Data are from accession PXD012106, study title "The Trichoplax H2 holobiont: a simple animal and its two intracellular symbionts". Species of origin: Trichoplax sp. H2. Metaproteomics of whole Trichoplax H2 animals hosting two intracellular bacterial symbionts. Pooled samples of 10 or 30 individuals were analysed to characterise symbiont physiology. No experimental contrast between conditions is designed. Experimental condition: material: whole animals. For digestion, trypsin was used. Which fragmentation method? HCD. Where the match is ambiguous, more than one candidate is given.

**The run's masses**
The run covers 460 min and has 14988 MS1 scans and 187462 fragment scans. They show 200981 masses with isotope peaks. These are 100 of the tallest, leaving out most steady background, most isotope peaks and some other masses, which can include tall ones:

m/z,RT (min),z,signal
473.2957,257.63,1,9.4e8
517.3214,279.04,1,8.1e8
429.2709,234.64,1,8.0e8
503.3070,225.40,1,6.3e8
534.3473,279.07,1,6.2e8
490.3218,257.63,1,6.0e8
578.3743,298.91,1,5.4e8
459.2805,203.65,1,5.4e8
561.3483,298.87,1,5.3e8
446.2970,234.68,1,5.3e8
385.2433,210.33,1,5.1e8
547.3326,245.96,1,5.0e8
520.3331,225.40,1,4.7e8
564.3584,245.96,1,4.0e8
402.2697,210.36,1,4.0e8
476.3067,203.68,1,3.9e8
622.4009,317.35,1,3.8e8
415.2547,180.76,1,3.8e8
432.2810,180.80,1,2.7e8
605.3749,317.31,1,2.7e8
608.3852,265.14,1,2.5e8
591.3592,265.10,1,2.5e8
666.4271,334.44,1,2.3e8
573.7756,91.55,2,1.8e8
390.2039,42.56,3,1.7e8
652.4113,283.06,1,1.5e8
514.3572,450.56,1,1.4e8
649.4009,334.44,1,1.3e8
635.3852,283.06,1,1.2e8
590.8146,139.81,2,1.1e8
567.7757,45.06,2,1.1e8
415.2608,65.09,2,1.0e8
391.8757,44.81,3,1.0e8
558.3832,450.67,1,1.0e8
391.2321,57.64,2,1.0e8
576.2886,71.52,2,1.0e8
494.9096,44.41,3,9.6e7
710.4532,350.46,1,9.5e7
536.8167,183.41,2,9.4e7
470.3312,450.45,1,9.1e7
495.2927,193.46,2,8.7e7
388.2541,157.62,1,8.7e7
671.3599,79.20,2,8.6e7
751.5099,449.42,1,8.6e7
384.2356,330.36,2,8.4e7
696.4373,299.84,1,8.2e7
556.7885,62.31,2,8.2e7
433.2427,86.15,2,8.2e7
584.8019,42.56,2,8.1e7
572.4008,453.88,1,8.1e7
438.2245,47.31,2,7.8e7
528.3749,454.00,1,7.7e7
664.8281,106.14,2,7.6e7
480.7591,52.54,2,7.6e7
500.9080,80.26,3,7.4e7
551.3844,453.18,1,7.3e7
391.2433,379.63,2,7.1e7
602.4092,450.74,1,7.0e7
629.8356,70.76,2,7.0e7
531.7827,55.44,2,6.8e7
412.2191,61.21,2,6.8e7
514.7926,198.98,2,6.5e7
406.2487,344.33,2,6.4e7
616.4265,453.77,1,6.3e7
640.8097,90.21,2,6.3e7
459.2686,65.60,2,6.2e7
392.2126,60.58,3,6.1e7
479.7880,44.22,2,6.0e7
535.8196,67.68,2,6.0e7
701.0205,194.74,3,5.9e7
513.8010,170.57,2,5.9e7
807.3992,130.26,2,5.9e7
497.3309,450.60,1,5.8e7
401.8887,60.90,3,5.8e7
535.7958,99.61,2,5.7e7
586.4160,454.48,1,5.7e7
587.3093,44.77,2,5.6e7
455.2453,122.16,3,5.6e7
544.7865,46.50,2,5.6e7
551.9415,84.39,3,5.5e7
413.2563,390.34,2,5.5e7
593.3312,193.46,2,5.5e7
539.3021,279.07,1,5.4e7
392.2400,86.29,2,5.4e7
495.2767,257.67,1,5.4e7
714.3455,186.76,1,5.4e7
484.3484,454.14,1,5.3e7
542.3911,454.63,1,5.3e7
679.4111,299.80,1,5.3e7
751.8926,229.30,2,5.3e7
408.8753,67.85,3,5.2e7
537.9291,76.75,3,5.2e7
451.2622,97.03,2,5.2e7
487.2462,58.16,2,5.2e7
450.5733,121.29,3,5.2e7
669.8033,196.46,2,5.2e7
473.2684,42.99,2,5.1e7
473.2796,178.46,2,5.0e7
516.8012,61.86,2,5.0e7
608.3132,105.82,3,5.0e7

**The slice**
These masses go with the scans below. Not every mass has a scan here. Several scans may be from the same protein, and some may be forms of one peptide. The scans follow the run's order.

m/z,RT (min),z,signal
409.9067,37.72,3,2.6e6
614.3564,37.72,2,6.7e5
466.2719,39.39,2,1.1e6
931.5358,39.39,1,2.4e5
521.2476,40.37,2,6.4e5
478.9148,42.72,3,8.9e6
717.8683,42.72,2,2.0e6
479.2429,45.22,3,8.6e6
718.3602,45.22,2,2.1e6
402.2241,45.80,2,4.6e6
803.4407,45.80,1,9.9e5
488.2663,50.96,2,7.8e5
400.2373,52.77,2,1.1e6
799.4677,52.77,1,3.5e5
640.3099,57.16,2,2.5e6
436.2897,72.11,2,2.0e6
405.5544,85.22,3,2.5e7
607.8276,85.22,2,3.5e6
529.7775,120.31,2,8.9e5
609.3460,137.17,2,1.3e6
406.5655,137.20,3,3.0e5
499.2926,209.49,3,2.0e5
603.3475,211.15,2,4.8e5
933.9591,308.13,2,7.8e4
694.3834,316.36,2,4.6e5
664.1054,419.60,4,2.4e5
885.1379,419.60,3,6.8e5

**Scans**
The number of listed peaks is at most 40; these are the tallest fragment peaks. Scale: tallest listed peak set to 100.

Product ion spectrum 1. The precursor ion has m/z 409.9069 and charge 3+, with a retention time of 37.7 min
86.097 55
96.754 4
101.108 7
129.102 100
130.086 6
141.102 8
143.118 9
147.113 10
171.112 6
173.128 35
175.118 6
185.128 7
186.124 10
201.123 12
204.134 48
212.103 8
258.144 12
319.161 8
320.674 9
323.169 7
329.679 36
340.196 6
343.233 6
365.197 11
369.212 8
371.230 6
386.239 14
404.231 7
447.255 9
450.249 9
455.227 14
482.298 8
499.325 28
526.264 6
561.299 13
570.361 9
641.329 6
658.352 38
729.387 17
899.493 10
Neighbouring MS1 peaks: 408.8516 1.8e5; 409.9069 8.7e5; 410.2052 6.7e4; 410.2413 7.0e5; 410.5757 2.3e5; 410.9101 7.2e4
Proposed peptide: KTVGIAPNKDGK (0.99)
Protein: Large ribosomal subunit protein eL28 (TRIADDRAFT_63092, B3RP55, Trichoplax adhaerens)
Marked peaks: 86.097 -> L/I immonium; 101.108 -> a1; 129.102 -> y1-H2O; 130.086 -> y1-NH3; 143.118 -> internal-GI-CO; 147.113 -> y1; 171.112 -> internal-GI; 173.128 -> internal-TV-CO; 185.128 -> internal-IA; 186.124 -> y2-H2O; 201.123 -> internal-TV; 204.134 -> y2; 212.103 -> internal-PN; 258.144 -> internal-TVG; 319.161 -> y3; 320.674 -> y6-H2O(2+); 329.679 -> y6(2+); 340.196 -> internal-PNK; 365.197 -> y7(2+); 369.212 -> b4-NH3; 371.230 -> internal-TVGI; 386.239 -> b4; 404.231 -> precursor-NH3(3+); 447.255 -> y4; 450.249 -> y9(2+); 455.227 -> internal-PNKD; 482.298 -> b5-NH3; 499.325 -> b5; 561.299 -> y5; 570.361 -> b6; 641.329 -> y6-NH3; 658.352 -> y6; 729.387 -> y7; 899.493 -> y9

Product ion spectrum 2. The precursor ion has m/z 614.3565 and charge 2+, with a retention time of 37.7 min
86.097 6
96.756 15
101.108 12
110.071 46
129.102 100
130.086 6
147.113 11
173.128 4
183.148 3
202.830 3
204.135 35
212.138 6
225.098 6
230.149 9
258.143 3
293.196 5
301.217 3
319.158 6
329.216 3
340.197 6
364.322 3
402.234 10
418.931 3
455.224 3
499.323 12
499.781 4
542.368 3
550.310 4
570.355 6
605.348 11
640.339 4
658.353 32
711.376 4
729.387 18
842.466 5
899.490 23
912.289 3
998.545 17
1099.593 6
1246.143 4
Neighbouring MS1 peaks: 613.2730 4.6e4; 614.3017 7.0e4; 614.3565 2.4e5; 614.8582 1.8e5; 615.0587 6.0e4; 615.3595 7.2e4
The same neutral mass as scan 1, at another charge and at about the same time. Shared peaks include that scan's b5, b6, y1, y2, y3, y6, y7 and y9.
Proposed peptide: KTVGIAPNKDGK (0.99)
Protein: Large ribosomal subunit protein eL28 (TRIADDRAFT_63092, B3RP55, Trichoplax adhaerens)
Marked peaks: 86.097 -> L/I immonium; 101.108 -> a1; 129.102 -> y1-H2O; 130.086 -> y1-NH3; 147.113 -> y1; 204.135 -> y2; 212.138 -> b2-H2O; 230.149 -> b2; 258.143 -> internal-TVG; 301.217 -> a3; 319.158 -> y3; 329.216 -> b3; 340.197 -> internal-PNK; 455.224 -> internal-PNKD; 499.323 -> b5; 499.781 -> y10(2+); 550.310 -> y11(2+); 570.355 -> b6; 605.348 -> precursor-H2O(2+); 640.339 -> y6-H2O; 658.353 -> y6; 711.376 -> y7-H2O; 729.387 -> y7; 842.466 -> y8; 899.490 -> y9; 998.545 -> y10; 1099.593 -> y11

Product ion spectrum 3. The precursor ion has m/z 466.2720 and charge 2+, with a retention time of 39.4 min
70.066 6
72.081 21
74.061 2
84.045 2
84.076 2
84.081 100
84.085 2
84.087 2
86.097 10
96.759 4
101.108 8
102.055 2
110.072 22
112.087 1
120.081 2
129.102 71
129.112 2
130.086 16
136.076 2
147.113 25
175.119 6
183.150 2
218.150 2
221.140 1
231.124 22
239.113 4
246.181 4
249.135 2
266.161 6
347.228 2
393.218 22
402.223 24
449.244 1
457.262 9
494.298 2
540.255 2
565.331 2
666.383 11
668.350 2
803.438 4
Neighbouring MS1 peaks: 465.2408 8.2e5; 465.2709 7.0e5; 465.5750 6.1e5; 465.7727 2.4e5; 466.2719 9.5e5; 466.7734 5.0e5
Proposed peptide: KHTAFTVK (0.99)
Protein: Large ribosomal subunit protein eL28 (TRIADDRAFT_63092, B3RP55, Trichoplax adhaerens)
Marked peaks: 72.081 -> V immonium; 74.061 -> T immonium; 84.081 -> K-NH3 immonium; 101.108 -> a1; 110.072 -> H immonium; 120.081 -> F immonium; 129.102 -> y1-H2O; 130.086 -> y1-NH3; 147.113 -> y1; 239.113 -> internal-HT; 246.181 -> y2; 249.135 -> b2-NH3; 266.161 -> b2; 347.228 -> y3; 393.218 -> b7(2+); 402.223 -> y7(2+); 457.262 -> precursor-H2O(2+); 494.298 -> y4; 565.331 -> y5; 666.383 -> y6; 668.350 -> b6-H2O; 803.438 -> y7

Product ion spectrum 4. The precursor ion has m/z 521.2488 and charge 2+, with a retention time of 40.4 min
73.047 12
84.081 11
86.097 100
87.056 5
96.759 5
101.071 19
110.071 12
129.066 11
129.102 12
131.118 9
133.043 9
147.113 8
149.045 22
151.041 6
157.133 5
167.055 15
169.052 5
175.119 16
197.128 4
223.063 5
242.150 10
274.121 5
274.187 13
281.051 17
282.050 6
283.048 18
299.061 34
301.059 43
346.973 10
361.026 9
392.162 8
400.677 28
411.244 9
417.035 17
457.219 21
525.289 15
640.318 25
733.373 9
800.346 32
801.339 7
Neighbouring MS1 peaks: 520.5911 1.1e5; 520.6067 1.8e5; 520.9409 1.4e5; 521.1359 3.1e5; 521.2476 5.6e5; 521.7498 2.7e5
Proposed peptide: GALC[Carbamidomethyl]DNHVR (0.99)
Protein: Rieske domain-containing protein (TRIADDRAFT_59728, B3S697, Trichoplax adhaerens)
Marked peaks: 86.097 -> L/I immonium; 87.056 -> N immonium; 101.071 -> a2; 110.071 -> H immonium; 129.066 -> b2; 133.043 -> C(cam) immonium; 175.119 -> y1; 242.150 -> b3; 274.121 -> internal-LC[Carbamidomethyl]; 274.187 -> y2; 392.162 -> y6-NH3(2+); 400.677 -> y6(2+); 411.244 -> y3; 457.219 -> y7(2+); 525.289 -> y4; 640.318 -> y5; 800.346 -> y6

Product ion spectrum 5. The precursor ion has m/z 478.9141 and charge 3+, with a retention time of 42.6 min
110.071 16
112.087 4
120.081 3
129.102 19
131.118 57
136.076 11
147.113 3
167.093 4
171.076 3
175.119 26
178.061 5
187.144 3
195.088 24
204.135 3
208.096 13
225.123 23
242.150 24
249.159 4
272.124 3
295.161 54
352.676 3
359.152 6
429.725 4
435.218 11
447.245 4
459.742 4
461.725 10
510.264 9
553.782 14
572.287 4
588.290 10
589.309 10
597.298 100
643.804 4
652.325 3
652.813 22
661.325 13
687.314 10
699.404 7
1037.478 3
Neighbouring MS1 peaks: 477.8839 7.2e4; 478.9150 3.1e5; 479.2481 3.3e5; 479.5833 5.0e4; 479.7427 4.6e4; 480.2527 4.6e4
Proposed peptide: LQSSTTIDSNGRR (0.99)
Protein: Large ribosomal subunit protein eL28 (TRIADDRAFT_63092, B3RP55, Trichoplax adhaerens)
Marked peaks: 112.087 -> R-NH3 immonium; 175.119 -> y1; 225.123 -> b2-NH3; 242.150 -> b2; 295.161 -> y5(2+); 352.676 -> y6(2+); 459.742 -> y8(2+); 510.264 -> y9(2+); 553.782 -> y10(2+); 572.287 -> y5-NH3; 588.290 -> y11-H2O(2+); 597.298 -> y11(2+); 652.325 -> y12-H2O(2+); 652.813 -> y12-NH3(2+); 661.325 -> y12(2+); 687.314 -> y6-NH3

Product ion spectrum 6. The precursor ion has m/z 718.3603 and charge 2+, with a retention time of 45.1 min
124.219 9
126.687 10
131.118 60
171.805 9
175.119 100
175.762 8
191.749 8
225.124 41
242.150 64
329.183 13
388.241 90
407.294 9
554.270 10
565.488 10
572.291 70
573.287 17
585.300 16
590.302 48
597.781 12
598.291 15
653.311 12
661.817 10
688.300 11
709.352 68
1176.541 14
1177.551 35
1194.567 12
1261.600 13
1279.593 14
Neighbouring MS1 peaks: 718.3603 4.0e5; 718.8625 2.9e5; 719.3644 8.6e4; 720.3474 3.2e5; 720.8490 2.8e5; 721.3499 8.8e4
Compared with scan 5, the neutral mass is about 0.99 Da heavier. Shared peaks include that scan's b2 and y1. Moved by the same mass, divided by the ion's charge: that scan's y10(2+) to 554.270, y11(2+) to 597.781, y12(2+) to 661.817.
Proposed peptide: LQSSTTIDSN[Deamidated]GRR (0.99)
Protein: Large ribosomal subunit protein eL28 (TRIADDRAFT_63092, B3RP55, Trichoplax adhaerens)
Marked peaks: 175.119 -> y1; 225.124 -> b2-NH3; 242.150 -> b2; 329.183 -> b3; 388.241 -> y3; 554.270 -> y10(2+); 572.291 -> y5-H2O; 590.302 -> y5; 597.781 -> y11(2+); 653.311 -> y12-NH3(2+); 661.817 -> y12(2+); 688.300 -> y6-NH3; 709.352 -> precursor-H2O(2+); 1177.551 -> y11-NH3; 1194.567 -> y11; 1261.600 -> b12

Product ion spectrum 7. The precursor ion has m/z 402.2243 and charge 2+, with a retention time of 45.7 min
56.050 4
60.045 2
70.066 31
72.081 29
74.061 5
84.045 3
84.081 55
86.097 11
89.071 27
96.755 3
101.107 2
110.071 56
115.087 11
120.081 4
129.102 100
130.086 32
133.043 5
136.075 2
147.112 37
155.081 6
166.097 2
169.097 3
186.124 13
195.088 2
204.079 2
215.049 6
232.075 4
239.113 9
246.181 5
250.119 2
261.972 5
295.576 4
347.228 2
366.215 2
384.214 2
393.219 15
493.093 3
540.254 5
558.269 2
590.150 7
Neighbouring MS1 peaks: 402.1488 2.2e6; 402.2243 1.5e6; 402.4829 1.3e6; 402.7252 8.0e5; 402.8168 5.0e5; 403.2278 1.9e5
Compared with scan 3, this peptide measures about 128.10 Da lighter. Recurring here: that scan's y1, y2 and y3.
Proposed peptide: HTAFTVK (0.98)
Protein: Large ribosomal subunit protein eL28 (TRIADDRAFT_63092, B3RP55, Trichoplax adhaerens)
Marked peaks: 72.081 -> V immonium; 74.061 -> T immonium; 84.081 -> K-NH3 immonium; 101.107 -> K immonium; 110.071 -> H immonium; 120.081 -> F immonium; 129.102 -> y1-H2O; 130.086 -> y1-NH3; 147.112 -> y1; 239.113 -> b2; 246.181 -> y2; 347.228 -> y3; 393.219 -> precursor-H2O(2+); 540.254 -> b5-H2O; 558.269 -> b5

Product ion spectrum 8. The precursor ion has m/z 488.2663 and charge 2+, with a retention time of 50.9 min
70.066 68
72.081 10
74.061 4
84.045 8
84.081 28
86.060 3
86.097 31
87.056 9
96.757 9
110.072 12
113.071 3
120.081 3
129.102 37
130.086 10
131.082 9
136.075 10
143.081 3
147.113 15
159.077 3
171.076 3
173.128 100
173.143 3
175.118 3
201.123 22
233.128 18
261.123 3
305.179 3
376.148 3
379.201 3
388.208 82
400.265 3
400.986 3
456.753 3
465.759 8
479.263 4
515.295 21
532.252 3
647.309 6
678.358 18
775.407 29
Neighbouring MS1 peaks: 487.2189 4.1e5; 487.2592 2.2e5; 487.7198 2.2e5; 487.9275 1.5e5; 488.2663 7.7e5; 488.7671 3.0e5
Proposed peptide: SLPYDRPK (0.99)
Protein: Rieske domain-containing protein (TRIADDRAFT_59728, B3S697, Trichoplax adhaerens)
Marked peaks: 70.066 -> P immonium; 84.081 -> K-NH3 immonium; 86.097 -> L/I immonium; 129.102 -> y1-H2O; 130.086 -> y1-NH3; 136.075 -> Y immonium; 147.113 -> y1; 173.128 -> a2; 201.123 -> b2; 233.128 -> internal-PY-CO; 261.123 -> internal-PY; 376.148 -> internal-PYD; 379.201 -> y6-H2O(2+); 388.208 -> y6(2+); 400.265 -> y3; 479.263 -> precursor-H2O(2+); 515.295 -> y4; 532.252 -> internal-PYDR; 678.358 -> y5; 775.407 -> y6

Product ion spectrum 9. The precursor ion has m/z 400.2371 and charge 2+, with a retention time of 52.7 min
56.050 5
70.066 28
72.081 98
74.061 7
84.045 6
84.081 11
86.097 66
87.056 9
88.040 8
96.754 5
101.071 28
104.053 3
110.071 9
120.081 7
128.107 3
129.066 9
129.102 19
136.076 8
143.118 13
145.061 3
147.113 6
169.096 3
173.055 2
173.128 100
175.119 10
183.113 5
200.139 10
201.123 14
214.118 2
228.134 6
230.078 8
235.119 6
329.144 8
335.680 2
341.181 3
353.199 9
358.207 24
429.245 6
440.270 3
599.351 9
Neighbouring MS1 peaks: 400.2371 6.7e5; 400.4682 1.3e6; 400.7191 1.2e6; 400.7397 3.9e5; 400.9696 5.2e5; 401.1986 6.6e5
Proposed peptide: TVGIAPNK (0.95)
Protein: Large ribosomal subunit protein eL28 (TRIADDRAFT_63092, B3RP55, Trichoplax adhaerens)
Marked peaks: 70.066 -> P immonium; 72.081 -> V immonium; 74.061 -> a1; 84.081 -> K-NH3 immonium; 86.097 -> L/I immonium; 87.056 -> N immonium; 129.102 -> y1-H2O; 147.113 -> y1; 169.096 -> internal-AP; 173.128 -> a2; 183.113 -> b2-H2O; 201.123 -> b2; 341.181 -> y3-NH3; 358.207 -> y3; 429.245 -> y4; 599.351 -> y6

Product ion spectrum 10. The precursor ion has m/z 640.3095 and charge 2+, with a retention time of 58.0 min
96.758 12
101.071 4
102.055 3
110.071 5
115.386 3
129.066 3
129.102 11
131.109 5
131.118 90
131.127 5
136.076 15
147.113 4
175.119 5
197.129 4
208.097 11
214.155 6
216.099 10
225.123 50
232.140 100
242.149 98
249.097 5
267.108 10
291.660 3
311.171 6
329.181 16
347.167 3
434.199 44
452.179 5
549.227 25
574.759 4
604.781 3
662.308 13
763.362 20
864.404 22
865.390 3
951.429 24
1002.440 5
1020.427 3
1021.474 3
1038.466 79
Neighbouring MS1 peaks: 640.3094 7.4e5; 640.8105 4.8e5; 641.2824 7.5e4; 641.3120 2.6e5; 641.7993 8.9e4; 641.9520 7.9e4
Relative to scan 6, this peptide measures about 156.10 Da lighter. Shared peaks include scan 6's b2, b3 and y1. Moved by the same mass: scan 6's y3 to 232.140 (y2 here), y5 to 434.199 (y4 here), y11 to 1038.466 (y10 here).
Proposed peptide: LQSSTTIDSN[Deamidated]GR (0.99)
Protein: Large ribosomal subunit protein eL28 (TRIADDRAFT_63092, B3RP55, Trichoplax adhaerens)
Marked peaks: 101.071 -> Q immonium; 175.119 -> y1; 214.155 -> a2; 216.099 -> internal-QS; 225.123 -> b2-NH3; 232.140 -> y2; 242.149 -> b2; 311.171 -> b3-H2O; 329.181 -> b3; 347.167 -> y3; 434.199 -> y4; 549.227 -> y5; 574.759 -> y11-H2O(2+); 662.308 -> y6; 763.362 -> y7; 864.404 -> y8; 951.429 -> y9; 1038.466 -> y10

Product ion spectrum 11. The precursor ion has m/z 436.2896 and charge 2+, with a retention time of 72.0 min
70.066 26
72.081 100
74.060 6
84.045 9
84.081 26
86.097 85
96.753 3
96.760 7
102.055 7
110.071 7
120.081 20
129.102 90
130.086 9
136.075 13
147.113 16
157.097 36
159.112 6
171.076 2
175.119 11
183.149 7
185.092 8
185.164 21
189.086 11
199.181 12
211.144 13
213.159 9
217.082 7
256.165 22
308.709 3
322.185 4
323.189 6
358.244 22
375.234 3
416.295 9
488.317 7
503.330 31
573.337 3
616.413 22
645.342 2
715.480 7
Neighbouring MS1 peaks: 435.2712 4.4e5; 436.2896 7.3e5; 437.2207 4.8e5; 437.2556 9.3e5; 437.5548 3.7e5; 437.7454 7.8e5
Proposed peptide: GVVLSLRK (0.99)
Protein: Large ribosomal subunit protein eL28 (TRIADDRAFT_63092, B3RP55, Trichoplax adhaerens)
Marked peaks: 72.081 -> V immonium; 84.081 -> K-NH3 immonium; 86.097 -> L/I immonium; 129.102 -> a2; 130.086 -> y1-NH3; 147.113 -> y1; 157.097 -> b2; 185.164 -> internal-VL-CO; 213.159 -> internal-VL; 256.165 -> b3; 308.709 -> y5(2+); 358.244 -> y6(2+); 416.295 -> y3; 503.330 -> y4; 616.413 -> y5; 715.480 -> y6

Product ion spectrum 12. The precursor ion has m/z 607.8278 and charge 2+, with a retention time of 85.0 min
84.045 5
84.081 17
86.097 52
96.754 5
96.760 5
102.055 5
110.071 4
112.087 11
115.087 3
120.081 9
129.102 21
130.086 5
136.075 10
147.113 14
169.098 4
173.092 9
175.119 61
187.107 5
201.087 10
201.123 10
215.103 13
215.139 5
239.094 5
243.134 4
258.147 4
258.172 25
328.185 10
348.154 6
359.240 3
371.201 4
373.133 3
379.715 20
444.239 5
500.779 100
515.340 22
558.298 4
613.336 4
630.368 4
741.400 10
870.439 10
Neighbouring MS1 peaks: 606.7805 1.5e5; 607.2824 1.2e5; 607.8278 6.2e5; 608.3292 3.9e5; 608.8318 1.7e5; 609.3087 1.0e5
Proposed peptide: VDLEQDAIRR (0.99)
Protein: Large ribosomal subunit protein eL28 (TRIADDRAFT_63092, B3RP55, Trichoplax adhaerens)
Marked peaks: 84.045 -> E-H2O immonium; 86.097 -> L/I immonium; 102.055 -> E immonium; 112.087 -> R-NH3 immonium; 175.119 -> y1; 187.107 -> a2; 215.103 -> b2; 215.139 -> internal-LE-CO; 243.134 -> internal-LE; 328.185 -> b3; 371.201 -> y6-NH3(2+); 373.133 -> internal-EQD; 379.715 -> y6(2+); 444.239 -> y7(2+); 500.779 -> y8(2+); 515.340 -> y4; 558.298 -> y9(2+); 613.336 -> y5-NH3; 630.368 -> y5; 741.400 -> y6-NH3; 870.439 -> y7-NH3

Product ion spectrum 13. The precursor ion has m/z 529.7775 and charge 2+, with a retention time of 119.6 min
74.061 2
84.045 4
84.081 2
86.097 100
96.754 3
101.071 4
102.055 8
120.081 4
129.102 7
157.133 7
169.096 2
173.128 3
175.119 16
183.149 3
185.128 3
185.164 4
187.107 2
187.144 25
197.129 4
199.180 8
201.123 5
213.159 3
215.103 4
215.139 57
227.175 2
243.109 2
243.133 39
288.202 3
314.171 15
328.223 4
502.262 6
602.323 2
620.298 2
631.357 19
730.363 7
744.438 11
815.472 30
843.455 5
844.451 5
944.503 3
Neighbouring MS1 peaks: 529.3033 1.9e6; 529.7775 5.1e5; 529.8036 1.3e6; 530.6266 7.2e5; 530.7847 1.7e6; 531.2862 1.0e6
Proposed peptide: VDLEQDAIR (0.99)
Protein: Large ribosomal subunit protein eL28 (TRIADDRAFT_63092, B3RP55, Trichoplax adhaerens)
Marked peaks: 84.045 -> E-H2O immonium; 86.097 -> L/I immonium; 101.071 -> Q immonium; 102.055 -> E immonium; 175.119 -> y1; 187.107 -> a2; 215.103 -> b2; 288.202 -> y2; 602.323 -> y5; 844.451 -> y7

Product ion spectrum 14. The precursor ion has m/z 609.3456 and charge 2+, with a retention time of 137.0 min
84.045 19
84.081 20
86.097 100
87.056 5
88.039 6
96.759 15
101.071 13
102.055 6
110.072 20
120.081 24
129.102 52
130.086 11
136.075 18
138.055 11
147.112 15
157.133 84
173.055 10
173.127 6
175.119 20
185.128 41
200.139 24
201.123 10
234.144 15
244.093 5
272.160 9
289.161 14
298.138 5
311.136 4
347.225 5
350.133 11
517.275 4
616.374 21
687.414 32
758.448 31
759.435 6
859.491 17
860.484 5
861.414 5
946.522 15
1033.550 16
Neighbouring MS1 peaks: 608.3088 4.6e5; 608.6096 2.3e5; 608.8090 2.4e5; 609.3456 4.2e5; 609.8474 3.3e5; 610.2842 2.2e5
Proposed peptide: ALSSTAASLQLR (0.99)
Protein: Rieske domain-containing protein (TRIADDRAFT_59728, B3S697, Trichoplax adhaerens)
Marked peaks: 84.045 -> Q-NH3 immonium; 86.097 -> L/I immonium; 101.071 -> Q immonium; 157.133 -> a2; 173.127 -> internal-LS-CO; 175.119 -> y1; 185.128 -> b2; 201.123 -> internal-LS; 272.160 -> b3; 616.374 -> y5; 687.414 -> y6; 758.448 -> y7; 859.491 -> y8; 946.522 -> y9; 1033.550 -> y10

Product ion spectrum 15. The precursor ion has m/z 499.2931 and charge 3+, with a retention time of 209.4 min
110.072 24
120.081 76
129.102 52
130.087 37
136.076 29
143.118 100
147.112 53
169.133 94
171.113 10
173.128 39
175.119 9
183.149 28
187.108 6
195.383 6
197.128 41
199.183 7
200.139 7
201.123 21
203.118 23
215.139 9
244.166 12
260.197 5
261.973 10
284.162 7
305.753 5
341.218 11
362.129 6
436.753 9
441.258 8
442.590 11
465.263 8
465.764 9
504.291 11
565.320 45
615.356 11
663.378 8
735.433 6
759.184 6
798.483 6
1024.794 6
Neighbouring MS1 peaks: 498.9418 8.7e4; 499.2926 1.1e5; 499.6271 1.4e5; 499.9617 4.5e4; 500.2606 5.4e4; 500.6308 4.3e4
Proposed peptide: GLPVSIGHYQIALK (0.99)
Protein: Rieske domain-containing protein (TRIADDRAFT_59728, B3S697, Trichoplax adhaerens)
Marked peaks: 110.072 -> H immonium; 129.102 -> y1-H2O; 130.087 -> y1-NH3; 136.076 -> Y immonium; 143.118 -> a2; 147.112 -> y1; 171.113 -> b2; 260.197 -> y2; 284.162 -> internal-PVS; 436.753 -> y7(2+); 442.590 -> y12(3+); 465.263 -> y8(2+); 565.320 -> y10(2+); 663.378 -> y12(2+); 735.433 -> y6

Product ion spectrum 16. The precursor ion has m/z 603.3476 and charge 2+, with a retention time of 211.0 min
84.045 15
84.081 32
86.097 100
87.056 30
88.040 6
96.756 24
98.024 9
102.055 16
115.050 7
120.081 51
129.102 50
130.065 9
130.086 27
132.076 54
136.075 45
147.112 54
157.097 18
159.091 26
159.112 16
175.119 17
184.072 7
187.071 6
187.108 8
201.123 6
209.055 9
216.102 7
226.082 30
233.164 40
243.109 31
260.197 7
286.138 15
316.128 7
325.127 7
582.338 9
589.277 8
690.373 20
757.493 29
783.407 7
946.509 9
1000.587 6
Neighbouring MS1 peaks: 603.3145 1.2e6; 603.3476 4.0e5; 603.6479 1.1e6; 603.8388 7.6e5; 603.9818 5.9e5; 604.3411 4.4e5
Proposed peptide: VGEYGSVLLIR (0.90)
Protein: Rieske domain-containing protein (TRIADDRAFT_59728, B3S697, Trichoplax adhaerens)
Marked peaks: 84.045 -> E-H2O immonium; 86.097 -> L/I immonium; 102.055 -> E immonium; 129.102 -> a2; 136.075 -> Y immonium; 157.097 -> b2; 175.119 -> y1; 286.138 -> b3; 757.493 -> y7

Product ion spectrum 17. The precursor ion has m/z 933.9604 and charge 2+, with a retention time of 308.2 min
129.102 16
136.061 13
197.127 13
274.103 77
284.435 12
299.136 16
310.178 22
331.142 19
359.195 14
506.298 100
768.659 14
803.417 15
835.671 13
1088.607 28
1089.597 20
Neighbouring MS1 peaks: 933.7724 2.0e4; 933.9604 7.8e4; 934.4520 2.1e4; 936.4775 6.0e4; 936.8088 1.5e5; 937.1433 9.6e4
Proposed peptide: TGDIEDFPGLDSIPVYK as its M+1 isotope (0.90)
Protein: Rieske domain-containing protein (TRIADDRAFT_59728, B3S697, Trichoplax adhaerens)
Marked peaks: 129.102 -> y1-H2O; 197.127 -> internal-PV; 274.103 -> b3; 310.178 -> y2; 506.298 -> y4; 803.417 -> y7-H2O; 1088.607 -> y10

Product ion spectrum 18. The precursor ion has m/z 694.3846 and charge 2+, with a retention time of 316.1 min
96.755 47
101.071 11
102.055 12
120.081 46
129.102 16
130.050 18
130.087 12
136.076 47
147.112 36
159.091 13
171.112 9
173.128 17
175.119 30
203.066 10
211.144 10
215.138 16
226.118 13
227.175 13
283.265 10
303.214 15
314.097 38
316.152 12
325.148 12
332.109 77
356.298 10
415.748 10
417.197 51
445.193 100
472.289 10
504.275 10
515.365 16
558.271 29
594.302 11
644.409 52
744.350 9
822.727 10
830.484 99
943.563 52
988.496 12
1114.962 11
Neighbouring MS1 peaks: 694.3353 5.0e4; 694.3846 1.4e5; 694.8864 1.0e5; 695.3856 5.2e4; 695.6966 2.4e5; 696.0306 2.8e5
Proposed peptide: [Acetyl]-SSDLLWEVLRK (0.99)
Protein: Large ribosomal subunit protein eL28 (TRIADDRAFT_63092, B3RP55, Trichoplax adhaerens)
Marked peaks: 102.055 -> a1; 129.102 -> y1-H2O; 130.050 -> b1; 130.087 -> y1-NH3; 147.112 -> y1; 159.091 -> W immonium; 203.066 -> internal-SD; 227.175 -> internal-LL; 303.214 -> y2; 314.097 -> b3-H2O; 316.152 -> internal-SDL; 332.109 -> b3; 415.748 -> y6(2+); 417.197 -> a4; 445.193 -> b4; 472.289 -> y7(2+); 515.365 -> y4; 558.271 -> b5; 644.409 -> y5; 744.350 -> b6; 830.484 -> y6; 943.563 -> y7

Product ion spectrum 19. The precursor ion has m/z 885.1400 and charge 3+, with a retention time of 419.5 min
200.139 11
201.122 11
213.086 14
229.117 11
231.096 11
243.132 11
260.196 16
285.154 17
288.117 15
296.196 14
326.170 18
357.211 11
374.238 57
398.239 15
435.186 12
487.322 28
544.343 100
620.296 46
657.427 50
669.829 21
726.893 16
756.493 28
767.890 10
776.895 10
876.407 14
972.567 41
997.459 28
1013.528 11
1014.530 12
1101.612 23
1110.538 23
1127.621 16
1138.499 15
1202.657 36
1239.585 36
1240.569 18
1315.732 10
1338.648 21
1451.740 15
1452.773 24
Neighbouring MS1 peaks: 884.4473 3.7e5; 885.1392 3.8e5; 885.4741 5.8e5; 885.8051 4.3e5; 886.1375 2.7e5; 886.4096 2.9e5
Proposed peptide: SAEFFKDTAIEVLTESEVIGLNIK (0.99)
Protein: Rieske domain-containing protein (TRIADDRAFT_59728, B3S697, Trichoplax adhaerens)
Marked peaks: 201.122 -> internal-EV-CO; 213.086 -> internal-TE-H2O; 229.117 -> internal-EV; 231.096 -> internal-TE; 243.132 -> internal-IE; 260.196 -> y2; 285.154 -> internal-GLN; 288.117 -> b3; 357.211 -> y3-NH3; 374.238 -> y3; 398.239 -> internal-IGLN; 435.186 -> b4; 487.322 -> y4; 544.343 -> y5; 620.296 -> b11(2+); 657.427 -> y6; 669.829 -> b12(2+); 756.493 -> y7; 767.890 -> b14-H2O(2+); 776.895 -> b14(2+); 972.567 -> y9; 997.459 -> b9; 1101.612 -> y10; 1110.538 -> b10; 1202.657 -> y11; 1239.585 -> b11; 1315.732 -> y12; 1338.648 -> b12; 1451.740 -> b13

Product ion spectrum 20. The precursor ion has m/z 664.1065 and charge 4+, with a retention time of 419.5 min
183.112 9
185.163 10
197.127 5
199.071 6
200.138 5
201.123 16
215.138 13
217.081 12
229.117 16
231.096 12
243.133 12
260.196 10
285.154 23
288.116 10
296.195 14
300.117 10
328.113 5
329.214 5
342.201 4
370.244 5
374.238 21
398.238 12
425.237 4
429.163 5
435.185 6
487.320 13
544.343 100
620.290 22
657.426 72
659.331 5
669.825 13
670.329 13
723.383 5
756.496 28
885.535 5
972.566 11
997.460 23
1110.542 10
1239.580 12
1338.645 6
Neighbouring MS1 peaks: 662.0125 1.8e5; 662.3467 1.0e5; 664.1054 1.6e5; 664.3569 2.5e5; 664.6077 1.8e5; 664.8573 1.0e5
The same neutral mass as scan 19, at another charge and at about the same time. The peaks in common include scan 19's b12(2+), y2, y3, y4, y5, y6, y7 and y9.
Proposed peptide: SAEFFKDTAIEVLTESEVIGLNIK (0.98)
Protein: Rieske domain-containing protein (TRIADDRAFT_59728, B3S697, Trichoplax adhaerens)
Marked peaks: 197.127 -> internal-LT-H2O; 199.071 -> internal-DT-H2O; 201.123 -> internal-EV-CO; 215.138 -> internal-LT; 217.081 -> internal-DT; 229.117 -> internal-EV; 231.096 -> internal-TE; 243.133 -> internal-IE; 260.196 -> y2; 285.154 -> internal-GLN; 288.116 -> b3; 329.214 -> y6(2+); 342.201 -> internal-IEV; 374.238 -> y3; 398.238 -> internal-IGLN; 435.185 -> b4; 487.320 -> y4; 544.343 -> y5; 620.290 -> b11(2+); 657.426 -> y6; 669.825 -> b12(2+); 670.329 -> b12(2+) iso1; 756.496 -> y7; 885.535 -> y8; 972.566 -> y9; 997.460 -> b9; 1110.542 -> b10; 1239.580 -> b11; 1338.645 -> b12

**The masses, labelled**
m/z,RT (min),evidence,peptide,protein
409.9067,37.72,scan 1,KTVGIAPNKDGK,Large ribosomal subunit protein eL28 (B3RP55)
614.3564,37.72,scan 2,KTVGIAPNKDGK,Large ribosomal subunit protein eL28 (B3RP55)
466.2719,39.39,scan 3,KHTAFTVK,Large ribosomal subunit protein eL28 (B3RP55)
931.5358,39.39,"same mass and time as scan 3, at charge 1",KHTAFTVK,Large ribosomal subunit protein eL28 (B3RP55)
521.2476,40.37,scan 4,GALC[Carbamidomethyl]DNHVR,Rieske domain-containing protein (B3S697)
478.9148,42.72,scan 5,LQSSTTIDSNGRR,Large ribosomal subunit protein eL28 (B3RP55)
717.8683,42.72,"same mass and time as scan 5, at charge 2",LQSSTTIDSNGRR,Large ribosomal subunit protein eL28 (B3RP55)
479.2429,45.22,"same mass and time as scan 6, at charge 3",LQSSTTIDSN[Deamidated]GRR,Large ribosomal subunit protein eL28 (B3RP55)
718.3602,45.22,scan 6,LQSSTTIDSN[Deamidated]GRR,Large ribosomal subunit protein eL28 (B3RP55)
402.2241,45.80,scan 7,HTAFTVK,Large ribosomal subunit protein eL28 (B3RP55)
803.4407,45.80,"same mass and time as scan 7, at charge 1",HTAFTVK,Large ribosomal subunit protein eL28 (B3RP55)
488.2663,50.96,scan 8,SLPYDRPK,Rieske domain-containing protein (B3S697)
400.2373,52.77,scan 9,TVGIAPNK,Large ribosomal subunit protein eL28 (B3RP55)
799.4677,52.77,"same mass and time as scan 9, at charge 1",TVGIAPNK,Large ribosomal subunit protein eL28 (B3RP55)
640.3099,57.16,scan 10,LQSSTTIDSN[Deamidated]GR,Large ribosomal subunit protein eL28 (B3RP55)
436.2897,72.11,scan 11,GVVLSLRK,Large ribosomal subunit protein eL28 (B3RP55)
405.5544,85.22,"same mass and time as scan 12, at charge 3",VDLEQDAIRR,Large ribosomal subunit protein eL28 (B3RP55)
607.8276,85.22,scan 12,VDLEQDAIRR,Large ribosomal subunit protein eL28 (B3RP55)
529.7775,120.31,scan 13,VDLEQDAIR,Large ribosomal subunit protein eL28 (B3RP55)
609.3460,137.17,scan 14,ALSSTAASLQLR,Rieske domain-containing protein (B3S697)
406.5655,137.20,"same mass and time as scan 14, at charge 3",ALSSTAASLQLR,Rieske domain-containing protein (B3S697)
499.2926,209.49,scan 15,GLPVSIGHYQIALK,Rieske domain-containing protein (B3S697)
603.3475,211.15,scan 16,VGEYGSVLLIR,Rieske domain-containing protein (B3S697)
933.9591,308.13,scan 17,TGDIEDFPGLDSIPVYK as its M+1 isotope,Rieske domain-containing protein (B3S697)
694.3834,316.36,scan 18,[Acetyl]-SSDLLWEVLRK,Large ribosomal subunit protein eL28 (B3RP55)
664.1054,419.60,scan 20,SAEFFKDTAIEVLTESEVIGLNIK,Rieske domain-containing protein (B3S697)
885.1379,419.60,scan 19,SAEFFKDTAIEVLTESEVIGLNIK,Rieske domain-containing protein (B3S697)

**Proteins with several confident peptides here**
- Scans 1, 2, 3, 5, 6, 7, 9, 10, 11, 12, 13 and 18: 10 peptides of Large ribosomal subunit protein eL28 (TRIADDRAFT_63092, B3RP55, Trichoplax adhaerens). These scans cover residues 2-19, 47-66, 76-88 and 104-113 of its 140 residues.
- Scans 4, 8, 14, 15, 16, 17, 19 and 20: 7 peptides of Rieske domain-containing protein (TRIADDRAFT_59728, B3S697, Trichoplax adhaerens). These scans cover residues 6-16, 39-47, 59-75, 146-153, 157-192 and 394-407 of its 512 residues.